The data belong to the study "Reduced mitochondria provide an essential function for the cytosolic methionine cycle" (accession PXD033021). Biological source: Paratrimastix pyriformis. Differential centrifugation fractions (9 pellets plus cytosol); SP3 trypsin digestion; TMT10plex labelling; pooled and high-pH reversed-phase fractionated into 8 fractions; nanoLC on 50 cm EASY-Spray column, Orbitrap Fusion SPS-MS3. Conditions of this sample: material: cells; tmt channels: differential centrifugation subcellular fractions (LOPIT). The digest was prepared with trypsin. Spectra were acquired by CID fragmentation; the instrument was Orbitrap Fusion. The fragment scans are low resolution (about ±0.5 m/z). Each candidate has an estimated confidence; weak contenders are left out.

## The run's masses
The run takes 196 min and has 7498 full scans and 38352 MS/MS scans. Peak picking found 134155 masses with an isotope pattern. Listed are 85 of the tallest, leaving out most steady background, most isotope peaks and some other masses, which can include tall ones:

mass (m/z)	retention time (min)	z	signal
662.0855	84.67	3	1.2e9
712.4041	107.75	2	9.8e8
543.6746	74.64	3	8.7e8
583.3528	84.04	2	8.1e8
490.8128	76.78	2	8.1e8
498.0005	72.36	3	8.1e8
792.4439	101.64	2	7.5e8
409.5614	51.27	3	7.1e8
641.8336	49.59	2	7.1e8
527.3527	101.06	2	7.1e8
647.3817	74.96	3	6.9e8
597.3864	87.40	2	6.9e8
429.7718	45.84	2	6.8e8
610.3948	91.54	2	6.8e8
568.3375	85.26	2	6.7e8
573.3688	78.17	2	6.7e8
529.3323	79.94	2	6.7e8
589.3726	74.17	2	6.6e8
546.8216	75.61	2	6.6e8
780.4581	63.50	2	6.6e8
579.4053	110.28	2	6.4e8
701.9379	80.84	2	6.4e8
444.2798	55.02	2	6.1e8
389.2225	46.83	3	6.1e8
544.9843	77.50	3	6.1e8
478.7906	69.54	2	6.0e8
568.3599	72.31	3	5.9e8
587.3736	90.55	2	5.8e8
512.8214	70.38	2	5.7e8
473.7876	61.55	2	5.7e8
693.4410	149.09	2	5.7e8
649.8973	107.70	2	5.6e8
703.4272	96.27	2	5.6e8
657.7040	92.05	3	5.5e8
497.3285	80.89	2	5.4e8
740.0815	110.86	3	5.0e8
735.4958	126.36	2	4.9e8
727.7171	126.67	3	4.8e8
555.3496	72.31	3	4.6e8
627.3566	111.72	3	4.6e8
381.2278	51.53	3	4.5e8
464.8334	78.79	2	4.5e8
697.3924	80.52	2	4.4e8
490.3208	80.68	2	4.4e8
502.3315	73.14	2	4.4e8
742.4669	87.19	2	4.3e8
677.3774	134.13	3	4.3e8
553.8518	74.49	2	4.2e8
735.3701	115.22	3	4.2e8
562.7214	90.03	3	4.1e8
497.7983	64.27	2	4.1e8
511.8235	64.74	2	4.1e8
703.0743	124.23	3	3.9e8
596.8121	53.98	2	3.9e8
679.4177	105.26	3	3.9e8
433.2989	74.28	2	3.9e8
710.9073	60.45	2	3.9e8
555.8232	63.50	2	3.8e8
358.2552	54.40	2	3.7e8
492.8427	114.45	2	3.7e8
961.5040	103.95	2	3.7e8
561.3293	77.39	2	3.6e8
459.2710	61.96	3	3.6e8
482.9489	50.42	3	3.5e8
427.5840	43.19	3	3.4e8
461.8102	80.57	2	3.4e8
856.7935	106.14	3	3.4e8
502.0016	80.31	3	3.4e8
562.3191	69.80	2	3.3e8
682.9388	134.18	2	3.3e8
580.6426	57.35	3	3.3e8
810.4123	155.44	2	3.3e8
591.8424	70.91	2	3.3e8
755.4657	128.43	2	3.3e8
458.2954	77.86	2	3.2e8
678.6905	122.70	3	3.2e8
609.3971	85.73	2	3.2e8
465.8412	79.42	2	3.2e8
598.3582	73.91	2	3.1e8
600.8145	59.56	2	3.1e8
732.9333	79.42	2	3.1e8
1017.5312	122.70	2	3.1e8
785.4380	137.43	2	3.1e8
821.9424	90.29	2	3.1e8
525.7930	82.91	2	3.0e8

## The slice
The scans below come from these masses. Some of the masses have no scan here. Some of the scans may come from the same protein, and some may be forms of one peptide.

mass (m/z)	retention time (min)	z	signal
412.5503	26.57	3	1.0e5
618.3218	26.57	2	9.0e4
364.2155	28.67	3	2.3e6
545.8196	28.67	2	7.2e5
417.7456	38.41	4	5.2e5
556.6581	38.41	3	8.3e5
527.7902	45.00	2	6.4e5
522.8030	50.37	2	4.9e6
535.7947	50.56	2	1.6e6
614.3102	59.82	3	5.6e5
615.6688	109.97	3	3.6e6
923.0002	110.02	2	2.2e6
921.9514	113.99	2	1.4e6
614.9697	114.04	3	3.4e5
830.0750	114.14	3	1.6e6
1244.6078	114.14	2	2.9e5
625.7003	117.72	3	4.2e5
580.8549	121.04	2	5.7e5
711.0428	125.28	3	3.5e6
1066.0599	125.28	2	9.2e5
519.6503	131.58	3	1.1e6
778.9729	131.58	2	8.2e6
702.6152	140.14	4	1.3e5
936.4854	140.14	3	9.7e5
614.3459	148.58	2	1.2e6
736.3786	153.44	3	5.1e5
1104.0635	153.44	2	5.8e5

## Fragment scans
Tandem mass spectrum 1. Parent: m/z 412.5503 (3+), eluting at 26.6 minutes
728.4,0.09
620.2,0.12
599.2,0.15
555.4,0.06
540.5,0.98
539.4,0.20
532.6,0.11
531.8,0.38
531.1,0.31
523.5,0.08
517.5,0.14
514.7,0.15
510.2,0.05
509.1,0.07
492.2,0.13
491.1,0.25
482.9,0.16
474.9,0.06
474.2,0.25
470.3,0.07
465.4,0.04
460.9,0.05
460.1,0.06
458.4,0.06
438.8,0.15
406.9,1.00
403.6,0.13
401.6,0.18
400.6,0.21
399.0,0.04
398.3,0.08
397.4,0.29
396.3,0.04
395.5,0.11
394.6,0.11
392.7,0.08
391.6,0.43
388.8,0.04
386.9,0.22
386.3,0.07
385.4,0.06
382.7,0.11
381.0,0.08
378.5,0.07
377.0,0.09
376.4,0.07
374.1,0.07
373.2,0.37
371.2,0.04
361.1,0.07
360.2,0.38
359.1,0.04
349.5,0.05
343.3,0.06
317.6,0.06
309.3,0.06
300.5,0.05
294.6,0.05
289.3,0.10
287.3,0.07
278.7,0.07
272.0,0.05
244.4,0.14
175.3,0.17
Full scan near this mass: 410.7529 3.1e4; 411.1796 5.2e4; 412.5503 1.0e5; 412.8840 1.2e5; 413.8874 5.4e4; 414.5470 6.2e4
Matched peaks: y1 at 175.3, y2 at 289.3, y3 at 360.2, y4 at 491.1, y5 at 620.2, b2^2 at 244.4, b4^2 at 373.2, b5^2 at 438.8, b7^2 at 531.1, b2-NH3 at 470.3, b3-NH3 at 599.2, b6^2 or y4-NH3 at 474.2, precursor-H2O^3 at 406.9, y3 13C at 361.1
Interpretation: [TMT6plex]-TREEMANR
Confidence: good, 90%

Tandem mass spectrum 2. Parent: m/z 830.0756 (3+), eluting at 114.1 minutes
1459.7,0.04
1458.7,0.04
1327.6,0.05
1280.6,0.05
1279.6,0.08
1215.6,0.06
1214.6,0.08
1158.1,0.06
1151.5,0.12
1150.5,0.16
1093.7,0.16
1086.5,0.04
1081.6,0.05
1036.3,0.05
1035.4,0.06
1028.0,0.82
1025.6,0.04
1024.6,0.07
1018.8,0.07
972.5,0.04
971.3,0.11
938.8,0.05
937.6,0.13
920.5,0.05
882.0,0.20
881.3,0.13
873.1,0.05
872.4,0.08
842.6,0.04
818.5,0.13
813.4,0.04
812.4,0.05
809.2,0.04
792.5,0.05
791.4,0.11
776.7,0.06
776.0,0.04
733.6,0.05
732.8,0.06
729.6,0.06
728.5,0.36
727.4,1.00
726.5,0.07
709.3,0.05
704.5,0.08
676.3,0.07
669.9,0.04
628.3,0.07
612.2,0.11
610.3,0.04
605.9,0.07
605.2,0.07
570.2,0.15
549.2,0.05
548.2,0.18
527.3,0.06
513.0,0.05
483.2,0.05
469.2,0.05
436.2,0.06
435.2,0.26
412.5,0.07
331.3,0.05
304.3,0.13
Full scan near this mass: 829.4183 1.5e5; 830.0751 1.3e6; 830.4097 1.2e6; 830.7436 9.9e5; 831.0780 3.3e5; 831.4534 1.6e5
Matched peaks: y2 at 304.3, y3 at 435.2, y4 at 548.2, y5 at 676.3, y6 at 791.4, y7 at 920.5, y8 at 1035.4, y9 at 1150.5, y10 at 1279.6, y12^2 at 704.5, y13^2 at 732.8, y16^2 at 881.3, b1 at 331.3, b3 at 527.3, b4 at 628.3, b7 at 937.6, b8 at 1024.6, b9 at 1081.6, b10^2 at 570.2, b12^2 at 669.9, b17^2 at 971.3, b18^2 at 1028.0, b4-H2O at 610.3, b5-H2O at 709.3, b5 or b13^2 at 727.4, y3 13C at 436.2, y4 13C at 549.2, y6 13C at 792.5, b7 13C at 938.8, b8 13C at 1025.6, y9 13C at 1151.5, y10 13C at 1280.6
Interpretation: [TMT6plex]-TPVTVPLSGGAEDDEDQLMER
Confidence: firm, 99%

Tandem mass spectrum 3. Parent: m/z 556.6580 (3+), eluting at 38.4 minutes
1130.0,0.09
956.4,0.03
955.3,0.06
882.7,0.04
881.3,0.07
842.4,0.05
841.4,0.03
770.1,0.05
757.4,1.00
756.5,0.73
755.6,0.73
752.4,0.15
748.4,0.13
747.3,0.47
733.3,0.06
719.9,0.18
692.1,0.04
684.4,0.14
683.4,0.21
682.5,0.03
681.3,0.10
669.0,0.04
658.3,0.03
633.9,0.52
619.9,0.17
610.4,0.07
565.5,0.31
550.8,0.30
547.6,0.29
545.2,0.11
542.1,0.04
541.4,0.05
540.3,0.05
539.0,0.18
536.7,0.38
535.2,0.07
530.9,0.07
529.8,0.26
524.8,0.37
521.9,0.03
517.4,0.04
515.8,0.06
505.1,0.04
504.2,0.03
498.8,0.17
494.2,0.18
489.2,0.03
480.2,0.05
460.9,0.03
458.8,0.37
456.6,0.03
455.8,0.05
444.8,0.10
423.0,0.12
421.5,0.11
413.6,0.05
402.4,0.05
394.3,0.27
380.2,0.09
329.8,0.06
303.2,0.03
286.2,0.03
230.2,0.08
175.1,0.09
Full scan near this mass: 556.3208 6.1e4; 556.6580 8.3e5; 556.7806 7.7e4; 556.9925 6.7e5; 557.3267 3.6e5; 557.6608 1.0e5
Matched peaks: y1 at 175.1, y2 at 303.2, y3 at 402.4, y5 at 610.4, y6 at 681.3, y7 at 752.4, y8 at 881.3, b2^2 at 329.8, b3^2 at 394.3, b4^2 at 458.8, b5^2 at 494.2, b6^2 at 529.8, b7^2 at 565.5, b8^2 at 633.9, b8^3 at 423.0, b9^2 at 683.4, b10^2 at 747.3, b10^3 at 498.8, y2-NH3 at 286.2, precursor-H2O^3 at 550.8, y6 13C at 682.5
Interpretation: [TMT6plex]-AK[TMT6plex]EEAAAHVQR
Confidence: firm, 99%

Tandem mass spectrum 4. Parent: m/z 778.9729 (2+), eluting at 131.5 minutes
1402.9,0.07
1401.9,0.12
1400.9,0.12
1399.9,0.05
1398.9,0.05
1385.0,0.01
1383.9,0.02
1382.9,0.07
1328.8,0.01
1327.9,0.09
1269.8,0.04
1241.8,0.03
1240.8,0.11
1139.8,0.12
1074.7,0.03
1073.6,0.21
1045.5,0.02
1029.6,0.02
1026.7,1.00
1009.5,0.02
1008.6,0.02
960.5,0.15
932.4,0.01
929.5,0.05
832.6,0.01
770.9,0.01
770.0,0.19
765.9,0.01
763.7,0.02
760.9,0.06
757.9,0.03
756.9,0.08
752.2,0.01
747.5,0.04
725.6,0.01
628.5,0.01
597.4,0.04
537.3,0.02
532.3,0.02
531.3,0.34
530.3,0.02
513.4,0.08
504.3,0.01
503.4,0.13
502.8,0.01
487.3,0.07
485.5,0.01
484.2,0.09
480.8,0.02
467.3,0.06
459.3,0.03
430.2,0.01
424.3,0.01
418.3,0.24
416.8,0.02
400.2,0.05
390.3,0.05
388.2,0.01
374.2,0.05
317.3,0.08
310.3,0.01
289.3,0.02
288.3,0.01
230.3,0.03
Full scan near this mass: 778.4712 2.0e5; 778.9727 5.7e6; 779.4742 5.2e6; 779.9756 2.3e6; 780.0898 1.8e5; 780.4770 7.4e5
Matched peaks: y4 at 484.2, y5 at 597.4, y8 at 929.5, y9 at 1026.7, y10 at 1139.8, y11 at 1240.8, b1 at 317.3, b2 at 418.3, b3 at 531.3, b7 at 960.5, b8 at 1073.6, b10 at 1269.8, b11 at 1382.9, y4-NH3 at 467.3, y9-NH3 at 1009.5, b2-H2O at 400.2, b3-H2O at 513.4, a2 at 390.3, a3 at 503.4, a5 at 747.5, precursor-H2O^2 at 770.0, b3 13C at 532.3, b8 13C at 1074.7, b11 13C at 1383.9
Interpretation: [TMT6plex]-STLPFGQLPVLR
Confidence: firm, 99%

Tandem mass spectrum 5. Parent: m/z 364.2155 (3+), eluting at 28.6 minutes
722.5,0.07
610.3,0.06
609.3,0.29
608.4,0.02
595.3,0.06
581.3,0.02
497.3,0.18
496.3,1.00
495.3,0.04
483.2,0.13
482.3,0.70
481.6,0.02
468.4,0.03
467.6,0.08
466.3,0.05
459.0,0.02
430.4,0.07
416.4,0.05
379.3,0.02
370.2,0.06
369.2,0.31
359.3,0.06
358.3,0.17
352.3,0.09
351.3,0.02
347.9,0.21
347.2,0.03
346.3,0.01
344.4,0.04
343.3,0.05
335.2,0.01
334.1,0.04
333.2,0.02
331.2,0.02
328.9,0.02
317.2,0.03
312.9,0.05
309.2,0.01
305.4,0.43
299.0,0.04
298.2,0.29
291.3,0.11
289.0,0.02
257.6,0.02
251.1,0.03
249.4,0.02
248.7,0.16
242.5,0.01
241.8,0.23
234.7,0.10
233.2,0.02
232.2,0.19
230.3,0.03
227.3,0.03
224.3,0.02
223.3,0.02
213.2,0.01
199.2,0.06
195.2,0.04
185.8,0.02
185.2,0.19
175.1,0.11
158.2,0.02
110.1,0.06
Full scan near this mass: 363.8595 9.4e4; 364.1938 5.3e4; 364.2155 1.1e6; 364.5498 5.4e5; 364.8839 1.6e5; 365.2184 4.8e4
Matched peaks: y1 at 175.1, y2 at 232.2, y3 at 369.2, y3^2 at 185.2, y4 at 482.3, y4^2 at 241.8, y5 at 595.3, y5^2 at 298.2, b2 at 496.3, b2^2 at 248.7, b3 at 609.3, b3^2 at 305.4, b4 at 722.5, b5^2 at 430.4, a1 at 331.2, imm H at 110.1, y3 13C at 370.2, y4 13C at 483.2, b2 13C at 497.3, b3 13C at 610.3
Interpretation: [TMT6plex]-EHIIHGR
Confidence: firm, 99%

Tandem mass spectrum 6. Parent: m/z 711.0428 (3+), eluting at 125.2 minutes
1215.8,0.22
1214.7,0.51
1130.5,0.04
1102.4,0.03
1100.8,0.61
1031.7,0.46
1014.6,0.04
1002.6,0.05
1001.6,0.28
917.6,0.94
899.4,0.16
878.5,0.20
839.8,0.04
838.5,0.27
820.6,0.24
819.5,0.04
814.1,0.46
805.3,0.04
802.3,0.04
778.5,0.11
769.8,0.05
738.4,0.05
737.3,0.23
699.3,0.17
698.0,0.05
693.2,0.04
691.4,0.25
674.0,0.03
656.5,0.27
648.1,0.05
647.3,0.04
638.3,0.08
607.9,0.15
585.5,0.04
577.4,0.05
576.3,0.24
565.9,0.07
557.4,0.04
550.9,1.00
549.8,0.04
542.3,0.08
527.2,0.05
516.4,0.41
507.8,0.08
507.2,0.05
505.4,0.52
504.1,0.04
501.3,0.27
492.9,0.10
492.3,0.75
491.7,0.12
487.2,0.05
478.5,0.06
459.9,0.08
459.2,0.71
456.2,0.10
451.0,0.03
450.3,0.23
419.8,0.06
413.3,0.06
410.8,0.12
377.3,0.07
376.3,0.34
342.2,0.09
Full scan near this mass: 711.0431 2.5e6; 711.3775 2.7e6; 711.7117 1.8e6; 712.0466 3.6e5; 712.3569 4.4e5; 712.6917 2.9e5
Matched peaks: y1 at 376.3, y2 at 505.4, y3 at 576.3, y4 at 691.4, y5 at 820.6, y5^2 at 410.8, y6 at 917.6, y6^2 at 459.2, y7 at 1031.7, y7^2 at 516.4, y8 at 1130.5, y8^2 at 565.9, y10^2 at 698.0, b4 at 638.3, b5 at 737.3, b6 at 838.5, b7 at 1001.6, b7^2 at 501.3, b8 at 1100.8, b8^2 at 550.9, b9 at 1214.7, b9^2 at 607.9, b10^2 at 656.5, b12^2 at 778.5, b13^2 at 814.1, b14^2 at 878.5, y6-H2O at 899.4, y7-NH3 at 1014.6, b7-H2O^2 at 492.3, y1 13C at 377.3, y3 13C at 577.4, b5 13C at 738.4, b7 13C at 1002.6, b9 13C at 1215.8
Interpretation: [TMT6plex]-GFGFVTYVNPEDAEK[TMT6plex]
Confidence: firm, 99%

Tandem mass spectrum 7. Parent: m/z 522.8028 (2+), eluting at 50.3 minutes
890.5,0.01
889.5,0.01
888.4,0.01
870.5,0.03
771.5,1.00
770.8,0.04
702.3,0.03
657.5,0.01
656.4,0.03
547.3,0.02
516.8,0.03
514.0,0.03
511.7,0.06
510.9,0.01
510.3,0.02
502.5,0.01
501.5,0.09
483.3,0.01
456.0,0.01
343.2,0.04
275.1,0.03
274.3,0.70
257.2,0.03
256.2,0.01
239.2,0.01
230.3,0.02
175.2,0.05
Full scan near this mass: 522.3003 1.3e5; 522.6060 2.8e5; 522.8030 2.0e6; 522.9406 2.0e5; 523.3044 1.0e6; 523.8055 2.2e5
Matched peaks: y1 at 175.2, y2 at 274.3, y7 at 702.3, b1 at 343.2, b5 at 656.4, b6 at 771.5, b7 at 870.5, y2-NH3 at 257.2, precursor-H2O^2 at 514.0, b5 13C at 657.5
Interpretation: [TMT6plex]-LGGAQDVR
Confidence: firm, 99%

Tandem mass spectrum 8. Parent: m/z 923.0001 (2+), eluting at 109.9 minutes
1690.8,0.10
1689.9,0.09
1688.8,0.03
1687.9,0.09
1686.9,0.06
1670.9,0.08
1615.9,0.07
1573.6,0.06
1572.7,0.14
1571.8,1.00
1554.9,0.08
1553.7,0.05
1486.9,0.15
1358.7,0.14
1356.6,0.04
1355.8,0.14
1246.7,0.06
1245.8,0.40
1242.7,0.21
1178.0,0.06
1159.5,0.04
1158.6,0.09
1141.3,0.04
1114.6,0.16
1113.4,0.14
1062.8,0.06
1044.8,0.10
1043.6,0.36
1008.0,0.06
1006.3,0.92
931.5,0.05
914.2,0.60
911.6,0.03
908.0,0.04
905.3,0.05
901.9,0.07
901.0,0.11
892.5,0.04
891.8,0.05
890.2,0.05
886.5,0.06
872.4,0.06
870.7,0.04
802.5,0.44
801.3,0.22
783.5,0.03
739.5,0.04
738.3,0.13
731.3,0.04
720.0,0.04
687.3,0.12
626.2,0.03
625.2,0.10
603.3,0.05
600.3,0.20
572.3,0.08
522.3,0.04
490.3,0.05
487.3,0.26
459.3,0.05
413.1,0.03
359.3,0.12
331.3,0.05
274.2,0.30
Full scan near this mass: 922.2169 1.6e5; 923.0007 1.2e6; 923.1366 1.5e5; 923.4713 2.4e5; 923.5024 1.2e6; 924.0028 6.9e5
Matched peaks: y2 at 274.2, y4 at 490.3, y5 at 603.3, y6 at 731.3, y7 at 802.5, y8 at 931.5, y10 at 1158.6, y11 at 1245.8, y12 at 1358.7, y13 at 1486.9, b1 at 359.3, b2 at 487.3, b3 at 600.3, b4 at 687.3, b5 at 801.3, b7 at 1043.6, b8 at 1114.6, b9 at 1242.7, b10 at 1355.8, b12 at 1571.8, b13 at 1670.9, b5-H2O at 783.5, b12-H2O at 1553.7, b12-NH3 at 1554.9, a1 at 331.3, a2 at 459.3, a3 at 572.3, a6 at 886.5, precursor-H2O^2 at 914.2, b7 13C at 1044.8, y10 13C at 1159.5, y11 13C at 1246.7, b12 13C at 1572.7
Interpretation: [TMT6plex]-EQISNLEAQITDVR
Confidence: firm, 99%

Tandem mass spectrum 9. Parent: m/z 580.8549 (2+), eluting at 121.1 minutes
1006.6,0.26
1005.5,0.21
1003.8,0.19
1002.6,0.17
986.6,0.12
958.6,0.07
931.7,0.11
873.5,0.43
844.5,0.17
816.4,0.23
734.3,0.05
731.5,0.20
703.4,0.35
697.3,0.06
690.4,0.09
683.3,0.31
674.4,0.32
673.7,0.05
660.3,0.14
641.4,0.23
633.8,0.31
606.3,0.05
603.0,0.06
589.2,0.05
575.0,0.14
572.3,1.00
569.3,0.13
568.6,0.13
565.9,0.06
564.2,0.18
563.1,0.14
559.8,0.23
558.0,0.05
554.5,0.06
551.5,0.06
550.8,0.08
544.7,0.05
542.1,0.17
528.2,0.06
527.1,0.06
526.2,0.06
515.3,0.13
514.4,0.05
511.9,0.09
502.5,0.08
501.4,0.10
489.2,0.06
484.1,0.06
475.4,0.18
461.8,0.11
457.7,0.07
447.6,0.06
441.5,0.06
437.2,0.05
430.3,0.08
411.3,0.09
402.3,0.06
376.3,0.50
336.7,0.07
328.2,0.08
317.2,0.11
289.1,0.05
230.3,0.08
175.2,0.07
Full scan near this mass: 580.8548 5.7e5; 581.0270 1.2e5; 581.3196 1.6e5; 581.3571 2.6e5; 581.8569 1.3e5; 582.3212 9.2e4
Matched peaks: y1 at 175.2, y5 at 589.2, y6 at 660.3, y7 at 731.5, y8 at 844.5, b1 at 317.2, b2 at 430.3, b3 at 501.4, b5 at 703.4, b6 at 816.4, b7 at 873.5, b8 at 986.6, y3-NH3 at 328.2, b4-H2O at 554.5, a2 at 402.3, a8 at 958.6
Interpretation: [TMT6plex]-SLAAMLGIR
Confidence: firm, 99%

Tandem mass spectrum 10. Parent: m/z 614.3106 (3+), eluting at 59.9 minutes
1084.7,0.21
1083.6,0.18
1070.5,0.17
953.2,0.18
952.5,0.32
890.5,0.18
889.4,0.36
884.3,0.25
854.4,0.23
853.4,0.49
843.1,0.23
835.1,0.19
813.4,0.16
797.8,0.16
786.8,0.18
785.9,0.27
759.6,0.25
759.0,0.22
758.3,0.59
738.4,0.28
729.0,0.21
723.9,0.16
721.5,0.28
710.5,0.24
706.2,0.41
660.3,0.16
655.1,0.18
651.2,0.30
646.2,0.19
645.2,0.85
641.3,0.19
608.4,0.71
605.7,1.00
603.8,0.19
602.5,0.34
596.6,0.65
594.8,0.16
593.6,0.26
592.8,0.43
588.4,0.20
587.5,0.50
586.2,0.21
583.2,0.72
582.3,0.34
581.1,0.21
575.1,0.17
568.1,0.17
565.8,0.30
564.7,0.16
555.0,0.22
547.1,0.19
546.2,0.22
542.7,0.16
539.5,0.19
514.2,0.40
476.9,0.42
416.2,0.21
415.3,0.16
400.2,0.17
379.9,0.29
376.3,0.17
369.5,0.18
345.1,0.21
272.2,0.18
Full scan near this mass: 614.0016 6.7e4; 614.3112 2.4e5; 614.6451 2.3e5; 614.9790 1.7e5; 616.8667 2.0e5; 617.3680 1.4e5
Matched peaks: y2 at 272.2, y3 at 400.2, y4 at 514.2, y5 at 651.2, y6 at 738.4, y7 at 853.4, y8 at 952.5, y8^2 at 476.9, y9 at 1083.6, b3 at 546.2, b4 at 645.2, b5 at 758.3, b6 at 889.4, b11^2 at 721.5, precursor-H2O^3 at 608.4, b4 13C at 646.2, y7 13C at 854.4, b6 13C at 890.5
Interpretation: [TMT6plex]-SDNVIMVDSHNQPR
Confidence: firm, 99%

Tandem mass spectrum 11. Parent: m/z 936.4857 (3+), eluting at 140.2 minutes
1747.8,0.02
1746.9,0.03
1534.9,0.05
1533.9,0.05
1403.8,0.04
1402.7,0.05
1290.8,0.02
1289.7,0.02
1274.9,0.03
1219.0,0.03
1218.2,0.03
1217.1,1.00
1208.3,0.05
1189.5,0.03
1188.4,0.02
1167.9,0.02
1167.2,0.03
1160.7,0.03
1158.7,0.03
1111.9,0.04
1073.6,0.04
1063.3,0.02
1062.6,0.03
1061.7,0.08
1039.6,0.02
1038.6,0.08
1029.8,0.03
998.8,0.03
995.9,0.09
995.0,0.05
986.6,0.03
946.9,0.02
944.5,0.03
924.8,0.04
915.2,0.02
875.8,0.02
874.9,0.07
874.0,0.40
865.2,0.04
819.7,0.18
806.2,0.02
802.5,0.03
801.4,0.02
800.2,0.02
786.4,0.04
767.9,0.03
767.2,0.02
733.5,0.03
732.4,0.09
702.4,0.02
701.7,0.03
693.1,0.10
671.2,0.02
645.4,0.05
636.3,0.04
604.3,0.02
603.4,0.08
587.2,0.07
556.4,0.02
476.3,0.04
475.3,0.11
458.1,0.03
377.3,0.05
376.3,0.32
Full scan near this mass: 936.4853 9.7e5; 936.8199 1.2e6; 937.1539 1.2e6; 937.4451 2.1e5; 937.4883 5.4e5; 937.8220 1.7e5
Matched peaks: y1 at 376.3, y2 at 475.3, y3 at 603.4, y4 at 732.4, y5 at 819.7, y7 at 1061.7, y8 at 1160.7, y9 at 1274.9, b3 at 556.4, b4 at 671.2, b5 at 786.4, b7 at 944.5, b8 at 1073.6, b9 at 1188.4, b10 at 1289.7, b10^2 at 645.4, b11 at 1402.7, b12 at 1533.9, b14 at 1746.9, b14^2 at 874.0, b16^2 at 995.0, b17^2 at 1038.6, b19^2 at 1167.2, b10-H2O^2 at 636.3, b11-H2O^2 at 693.1, y1 13C at 377.3, y2 13C at 476.3, y3 13C at 604.3, y4 13C at 733.5, y7 13C at 1062.6, b10 13C at 1290.8, b11 13C at 1403.8, b12 13C at 1534.9, b14 13C at 1747.8
Interpretation: [TMT6plex]-NVLDDSAEDTLMNVELSEQVK[TMT6plex]
Confidence: firm, 99%

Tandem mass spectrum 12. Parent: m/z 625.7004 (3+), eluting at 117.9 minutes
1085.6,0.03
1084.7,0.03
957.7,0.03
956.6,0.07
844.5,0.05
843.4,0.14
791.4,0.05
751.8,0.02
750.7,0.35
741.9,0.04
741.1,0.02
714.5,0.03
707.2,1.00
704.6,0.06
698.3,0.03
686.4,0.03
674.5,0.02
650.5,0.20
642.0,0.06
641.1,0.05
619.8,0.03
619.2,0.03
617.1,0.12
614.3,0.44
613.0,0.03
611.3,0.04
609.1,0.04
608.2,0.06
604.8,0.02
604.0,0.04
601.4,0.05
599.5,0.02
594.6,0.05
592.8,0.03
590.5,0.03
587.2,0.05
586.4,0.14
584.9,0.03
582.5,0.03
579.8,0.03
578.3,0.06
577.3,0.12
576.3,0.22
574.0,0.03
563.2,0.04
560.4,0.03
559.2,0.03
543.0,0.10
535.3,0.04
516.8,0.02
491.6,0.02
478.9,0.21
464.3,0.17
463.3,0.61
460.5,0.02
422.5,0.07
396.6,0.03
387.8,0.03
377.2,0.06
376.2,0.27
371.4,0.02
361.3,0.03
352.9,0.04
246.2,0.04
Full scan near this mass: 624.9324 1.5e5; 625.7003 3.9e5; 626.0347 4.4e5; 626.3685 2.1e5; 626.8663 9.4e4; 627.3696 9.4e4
Matched peaks: y1 at 376.2, y2 at 463.3, y3 at 576.3, y4 at 704.6, y5 at 791.4, y7^2 at 516.8, b3 at 601.4, b4 at 714.5, b5 at 843.4, b6 at 956.6, b6^2 at 478.9, b7 at 1084.7, b7^2 at 543.0, b8^2 at 586.4, b9^2 at 650.5, b10^2 at 707.2, b11^2 at 750.7, y1 13C at 377.2, y2 13C at 464.3, b5 13C at 844.5, b6 13C at 957.7, b7 13C at 1085.6
Interpretation: [TMT6plex]-ELEIELQSQLSK[TMT6plex]
Confidence: firm, 99%

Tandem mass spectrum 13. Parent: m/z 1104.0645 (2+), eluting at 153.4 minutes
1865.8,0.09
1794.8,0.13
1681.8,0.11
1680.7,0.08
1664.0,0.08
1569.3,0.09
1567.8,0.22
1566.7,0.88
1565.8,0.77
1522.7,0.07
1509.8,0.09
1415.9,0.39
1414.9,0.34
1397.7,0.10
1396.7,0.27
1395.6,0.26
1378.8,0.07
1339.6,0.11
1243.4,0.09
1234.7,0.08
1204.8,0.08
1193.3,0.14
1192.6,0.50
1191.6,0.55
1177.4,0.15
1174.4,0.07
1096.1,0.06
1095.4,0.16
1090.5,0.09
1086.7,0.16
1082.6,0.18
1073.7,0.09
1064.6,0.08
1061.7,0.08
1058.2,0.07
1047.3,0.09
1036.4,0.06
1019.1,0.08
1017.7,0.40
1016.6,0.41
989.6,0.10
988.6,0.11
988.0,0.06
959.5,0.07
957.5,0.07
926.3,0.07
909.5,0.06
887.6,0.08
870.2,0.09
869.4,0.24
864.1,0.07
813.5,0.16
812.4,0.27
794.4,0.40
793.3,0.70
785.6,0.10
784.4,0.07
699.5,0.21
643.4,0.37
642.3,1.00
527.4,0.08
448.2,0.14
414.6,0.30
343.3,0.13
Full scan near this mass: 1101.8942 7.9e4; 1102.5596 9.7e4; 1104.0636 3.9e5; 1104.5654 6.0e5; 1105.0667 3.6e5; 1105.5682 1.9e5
Matched peaks: y4 at 448.2, y7 at 793.3, y10 at 1191.6, y12 at 1395.6, y14 at 1565.8, y15 at 1680.7, b1 at 343.3, b2 at 414.6, b3 at 527.4, b4 at 642.3, b5 at 699.5, b6 at 812.4, b7 at 869.4, b8 at 1016.6, b11 at 1414.9, y10-NH3 at 1174.4, b11-H2O at 1396.7, a6 at 784.4, a8 at 988.6, b4 13C at 643.4, y7 13C at 794.4, b6 13C at 813.5, y10 13C at 1192.6, b11-H2O 13C at 1397.7, y14 13C at 1566.7
Interpretation: [TMT6plex]-LALDGLGFPWDSEETATR
Confidence: firm, 99%

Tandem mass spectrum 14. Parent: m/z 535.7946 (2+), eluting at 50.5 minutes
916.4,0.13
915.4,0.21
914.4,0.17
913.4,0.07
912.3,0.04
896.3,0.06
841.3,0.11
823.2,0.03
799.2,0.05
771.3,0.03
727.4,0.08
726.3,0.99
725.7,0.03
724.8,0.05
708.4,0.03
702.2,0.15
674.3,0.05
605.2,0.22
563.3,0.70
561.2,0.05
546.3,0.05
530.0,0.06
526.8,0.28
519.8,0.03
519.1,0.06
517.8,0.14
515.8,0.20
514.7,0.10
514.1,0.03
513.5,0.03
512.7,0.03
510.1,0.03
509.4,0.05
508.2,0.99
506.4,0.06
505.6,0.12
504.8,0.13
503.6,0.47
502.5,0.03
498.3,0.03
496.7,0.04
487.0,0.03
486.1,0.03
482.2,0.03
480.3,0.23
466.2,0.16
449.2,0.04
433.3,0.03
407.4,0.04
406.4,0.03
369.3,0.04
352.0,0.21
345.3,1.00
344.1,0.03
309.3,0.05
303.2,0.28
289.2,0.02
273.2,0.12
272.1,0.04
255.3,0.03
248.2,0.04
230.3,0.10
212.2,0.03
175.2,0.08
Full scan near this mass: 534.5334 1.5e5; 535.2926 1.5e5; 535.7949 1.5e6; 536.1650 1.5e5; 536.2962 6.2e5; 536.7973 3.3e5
Matched peaks: y1 at 175.2, y2 at 272.1, y3 at 369.3, y4 at 466.2, y5 at 563.3, y6 at 726.3, b1 at 345.3, b2 at 508.2, b3 at 605.2, b4 at 702.2, y5-NH3 at 546.3, a2 at 480.3, a4 at 674.3, precursor-H2O^2 at 526.8, b2 13C at 509.4, y6 13C at 727.4
Interpretation: [TMT6plex]-DYPPPPR
Confidence: good, 95%

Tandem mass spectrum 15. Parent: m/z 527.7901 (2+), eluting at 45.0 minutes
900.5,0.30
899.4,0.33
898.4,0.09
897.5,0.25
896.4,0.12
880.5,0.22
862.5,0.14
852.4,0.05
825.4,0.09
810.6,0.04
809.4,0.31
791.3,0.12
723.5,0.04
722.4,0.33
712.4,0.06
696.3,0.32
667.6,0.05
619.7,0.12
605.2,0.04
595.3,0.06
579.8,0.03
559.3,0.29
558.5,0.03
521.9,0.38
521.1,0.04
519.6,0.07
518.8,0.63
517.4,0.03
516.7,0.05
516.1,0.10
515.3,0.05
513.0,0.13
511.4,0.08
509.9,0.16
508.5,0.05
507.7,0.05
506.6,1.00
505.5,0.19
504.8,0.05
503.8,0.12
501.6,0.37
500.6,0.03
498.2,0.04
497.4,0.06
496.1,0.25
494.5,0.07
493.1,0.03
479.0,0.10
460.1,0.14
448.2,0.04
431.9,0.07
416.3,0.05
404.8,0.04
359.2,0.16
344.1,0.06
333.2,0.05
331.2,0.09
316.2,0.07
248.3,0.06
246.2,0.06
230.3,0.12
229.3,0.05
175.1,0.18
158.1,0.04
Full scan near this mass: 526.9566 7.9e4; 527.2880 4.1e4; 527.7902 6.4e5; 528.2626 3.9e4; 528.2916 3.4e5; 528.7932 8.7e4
Matched peaks: y1 at 175.1, y2 at 246.2, y3 at 333.2, y4 at 496.1, y5 at 595.3, y6 at 696.3, b1 at 359.2, b2 at 460.1, b3 at 559.3, b4 at 722.4, b5 at 809.4, b6 at 880.5, y1-NH3 at 158.1, y3-NH3 at 316.2, b5-H2O at 791.3, b6-H2O at 862.5, a1 at 331.2, a6 at 852.4, precursor-H2O^2 at 518.8, b4 13C at 723.5, b5 13C at 810.6
Interpretation: [TMT6plex]-ETVYSAR
Confidence: firm, 99%

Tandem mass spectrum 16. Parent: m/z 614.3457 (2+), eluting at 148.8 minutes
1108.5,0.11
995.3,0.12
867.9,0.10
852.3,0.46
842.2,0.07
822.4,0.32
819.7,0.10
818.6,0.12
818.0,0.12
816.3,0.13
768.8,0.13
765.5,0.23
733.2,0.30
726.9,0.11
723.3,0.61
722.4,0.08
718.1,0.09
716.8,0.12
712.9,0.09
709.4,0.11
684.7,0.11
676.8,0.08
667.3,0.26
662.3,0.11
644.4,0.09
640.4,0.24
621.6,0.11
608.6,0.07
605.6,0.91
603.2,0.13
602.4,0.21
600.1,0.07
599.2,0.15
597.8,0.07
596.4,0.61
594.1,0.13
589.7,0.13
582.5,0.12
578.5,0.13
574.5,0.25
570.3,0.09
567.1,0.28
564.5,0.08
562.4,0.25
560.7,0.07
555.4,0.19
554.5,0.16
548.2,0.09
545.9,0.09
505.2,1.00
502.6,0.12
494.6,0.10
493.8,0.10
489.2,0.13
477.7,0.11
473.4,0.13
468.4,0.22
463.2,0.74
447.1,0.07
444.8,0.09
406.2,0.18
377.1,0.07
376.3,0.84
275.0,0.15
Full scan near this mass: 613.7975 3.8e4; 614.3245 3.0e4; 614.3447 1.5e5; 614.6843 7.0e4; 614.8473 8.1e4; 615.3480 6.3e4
Matched peaks: y1 at 376.3, y2 at 505.2, y4 at 765.5, y5 at 822.4, y6^2 at 468.4, b3 at 406.2, b4 at 463.2, b6 at 723.3, b7 at 852.3, b2-H2O at 275.0, precursor-H2O^2 at 605.6, y1 13C at 377.1
Interpretation: [Acetyl]-SYLGFLEK[TMT6plex]
Confidence: fair, 65%

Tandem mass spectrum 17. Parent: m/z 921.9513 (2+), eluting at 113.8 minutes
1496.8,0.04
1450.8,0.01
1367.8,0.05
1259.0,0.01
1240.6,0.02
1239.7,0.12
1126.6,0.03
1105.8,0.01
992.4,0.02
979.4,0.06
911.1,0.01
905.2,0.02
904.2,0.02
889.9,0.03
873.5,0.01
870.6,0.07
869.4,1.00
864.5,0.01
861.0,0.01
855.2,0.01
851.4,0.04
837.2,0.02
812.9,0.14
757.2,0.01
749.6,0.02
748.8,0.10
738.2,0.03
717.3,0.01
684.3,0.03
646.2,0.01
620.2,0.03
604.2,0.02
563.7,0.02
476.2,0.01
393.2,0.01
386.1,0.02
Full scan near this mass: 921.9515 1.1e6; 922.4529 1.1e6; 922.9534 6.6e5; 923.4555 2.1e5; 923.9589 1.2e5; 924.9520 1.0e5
Matched peaks: y4 at 476.2, b4 at 738.2, b5 at 851.4, b6 at 979.4, b7 at 1126.6, b8 at 1239.7, b9 at 1367.8, b10 at 1496.8, b8 13C at 1240.6
Interpretation: [TMT6plex]-YC[Carbamidomethyl]GQLQM[Oxidation]IQEQIS
Confidence: firm, 99%

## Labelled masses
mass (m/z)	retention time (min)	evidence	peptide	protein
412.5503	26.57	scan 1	[TMT6plex]-TREEMANR	Heterogeneous nuclear ribonucleoprotein 1 (A0ABQ8UCA9)
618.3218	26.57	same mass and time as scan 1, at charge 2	[TMT6plex]-TREEMANR	Heterogeneous nuclear ribonucleoprotein 1 (A0ABQ8UCA9)
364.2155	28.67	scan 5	[TMT6plex]-EHIIHGR	Heterogeneous nuclear ribonucleoprotein 1 (A0ABQ8UCA9)
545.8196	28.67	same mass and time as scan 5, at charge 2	[TMT6plex]-EHIIHGR	Heterogeneous nuclear ribonucleoprotein 1 (A0ABQ8UCA9)
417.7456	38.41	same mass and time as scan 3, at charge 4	[TMT6plex]-AK[TMT6plex]EEAAAHVQR	DUF4549 domain-containing protein (A0ABQ8UAY0)
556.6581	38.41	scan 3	[TMT6plex]-AK[TMT6plex]EEAAAHVQR	DUF4549 domain-containing protein (A0ABQ8UAY0)
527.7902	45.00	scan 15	[TMT6plex]-ETVYSAR	DUF4549 domain-containing protein (A0ABQ8UAY0)
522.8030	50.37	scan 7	[TMT6plex]-LGGAQDVR	Heterogeneous nuclear ribonucleoprotein 1 (A0ABQ8UCA9)
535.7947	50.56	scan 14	[TMT6plex]-DYPPPPR	Heterogeneous nuclear ribonucleoprotein 1 (A0ABQ8UCA9)
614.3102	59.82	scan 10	[TMT6plex]-SDNVIMVDSHNQPR	Heterogeneous nuclear ribonucleoprotein 1 (A0ABQ8UCA9)
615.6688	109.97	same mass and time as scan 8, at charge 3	[TMT6plex]-EQISNLEAQITDVR	KRT9 of Homo sapiens (or a close relative), a contaminant
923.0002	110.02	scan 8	[TMT6plex]-EQISNLEAQITDVR	KRT9 of Homo sapiens (or a close relative), a contaminant
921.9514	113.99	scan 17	[TMT6plex]-YC[Carbamidomethyl]GQLQM[Oxidation]IQEQIS	KRT9 of Homo sapiens (or a close relative), a contaminant
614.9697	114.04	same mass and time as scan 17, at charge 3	[TMT6plex]-YC[Carbamidomethyl]GQLQM[Oxidation]IQEQIS	KRT9 of Homo sapiens (or a close relative), a contaminant
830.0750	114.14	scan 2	[TMT6plex]-TPVTVPLSGGAEDDEDQLMER	U4/U6.U5 tri-snRNP-associated protein 1 (A0ABQ8UGU2)
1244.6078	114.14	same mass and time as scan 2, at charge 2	[TMT6plex]-TPVTVPLSGGAEDDEDQLMER	U4/U6.U5 tri-snRNP-associated protein 1 (A0ABQ8UGU2)
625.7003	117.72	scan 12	[TMT6plex]-ELEIELQSQLSK[TMT6plex]	KRT9 of Homo sapiens (or a close relative), a contaminant
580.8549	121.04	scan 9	[TMT6plex]-SLAAMLGIR	DUF4549 domain-containing protein (A0ABQ8UAY0)
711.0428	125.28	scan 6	[TMT6plex]-GFGFVTYVNPEDAEK[TMT6plex]	Heterogeneous nuclear ribonucleoprotein 1 (A0ABQ8UCA9)
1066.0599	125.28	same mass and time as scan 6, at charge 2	[TMT6plex]-GFGFVTYVNPEDAEK[TMT6plex]	Heterogeneous nuclear ribonucleoprotein 1 (A0ABQ8UCA9)
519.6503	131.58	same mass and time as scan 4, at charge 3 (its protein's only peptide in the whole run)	[TMT6plex]-STLPFGQLPVLR	peptidylprolyl isomerase (A0ABQ8UD62) (rests on one peptide)
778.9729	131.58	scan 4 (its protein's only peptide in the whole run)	[TMT6plex]-STLPFGQLPVLR	peptidylprolyl isomerase (A0ABQ8UD62) (rests on one peptide)
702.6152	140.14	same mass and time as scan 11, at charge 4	[TMT6plex]-NVLDDSAEDTLMNVELSEQVK[TMT6plex]	U4/U6.U5 tri-snRNP-associated protein 1 (A0ABQ8UGU2)
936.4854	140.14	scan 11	[TMT6plex]-NVLDDSAEDTLMNVELSEQVK[TMT6plex]	U4/U6.U5 tri-snRNP-associated protein 1 (A0ABQ8UGU2)
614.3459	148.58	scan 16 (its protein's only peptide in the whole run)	[Acetyl]-SYLGFLEK[TMT6plex] (uncertain)	E3 ubiquitin-protein ligase HECTD1 (A0ABQ8UNF3), if the peptide is right (rests on one peptide)
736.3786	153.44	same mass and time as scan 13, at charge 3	[TMT6plex]-LALDGLGFPWDSEETATR	DUF4549 domain-containing protein (A0ABQ8UAY0)
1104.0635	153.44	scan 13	[TMT6plex]-LALDGLGFPWDSEETATR	DUF4549 domain-containing protein (A0ABQ8UAY0)

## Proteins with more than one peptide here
- Scans 1, 5, 6, 7, 10 and 14: 6 peptides of Heterogeneous nuclear ribonucleoprotein 1 (PAPYR_8913, A0ABQ8UCA9). These scans cover residues 100-107, 139-167, 173-179, 194-201 and 217-223 of its 446 residues.
- Scans 2 and 11: 2 peptides of U4/U6.U5 tri-snRNP-associated protein 1 (PAPYR_5853, A0ABQ8UGU2). These scans cover residues 222-242 and 533-553 of its 796 residues.
- Scans 3, 9, 13 and 15: 4 peptides of DUF4549 domain-containing protein (PAPYR_9468, A0ABQ8UAY0). These scans cover residues 283-291, 363-369, 667-677 and 866-883 of its 919 residues.
- Scans 8, 12 and 17: 3 peptides of Keratin, type I cytoskeletal 9 (KRT9, P35527, Homo sapiens), a common contaminant. These scans cover residues 379-390 and 405-427 of its 623 residues.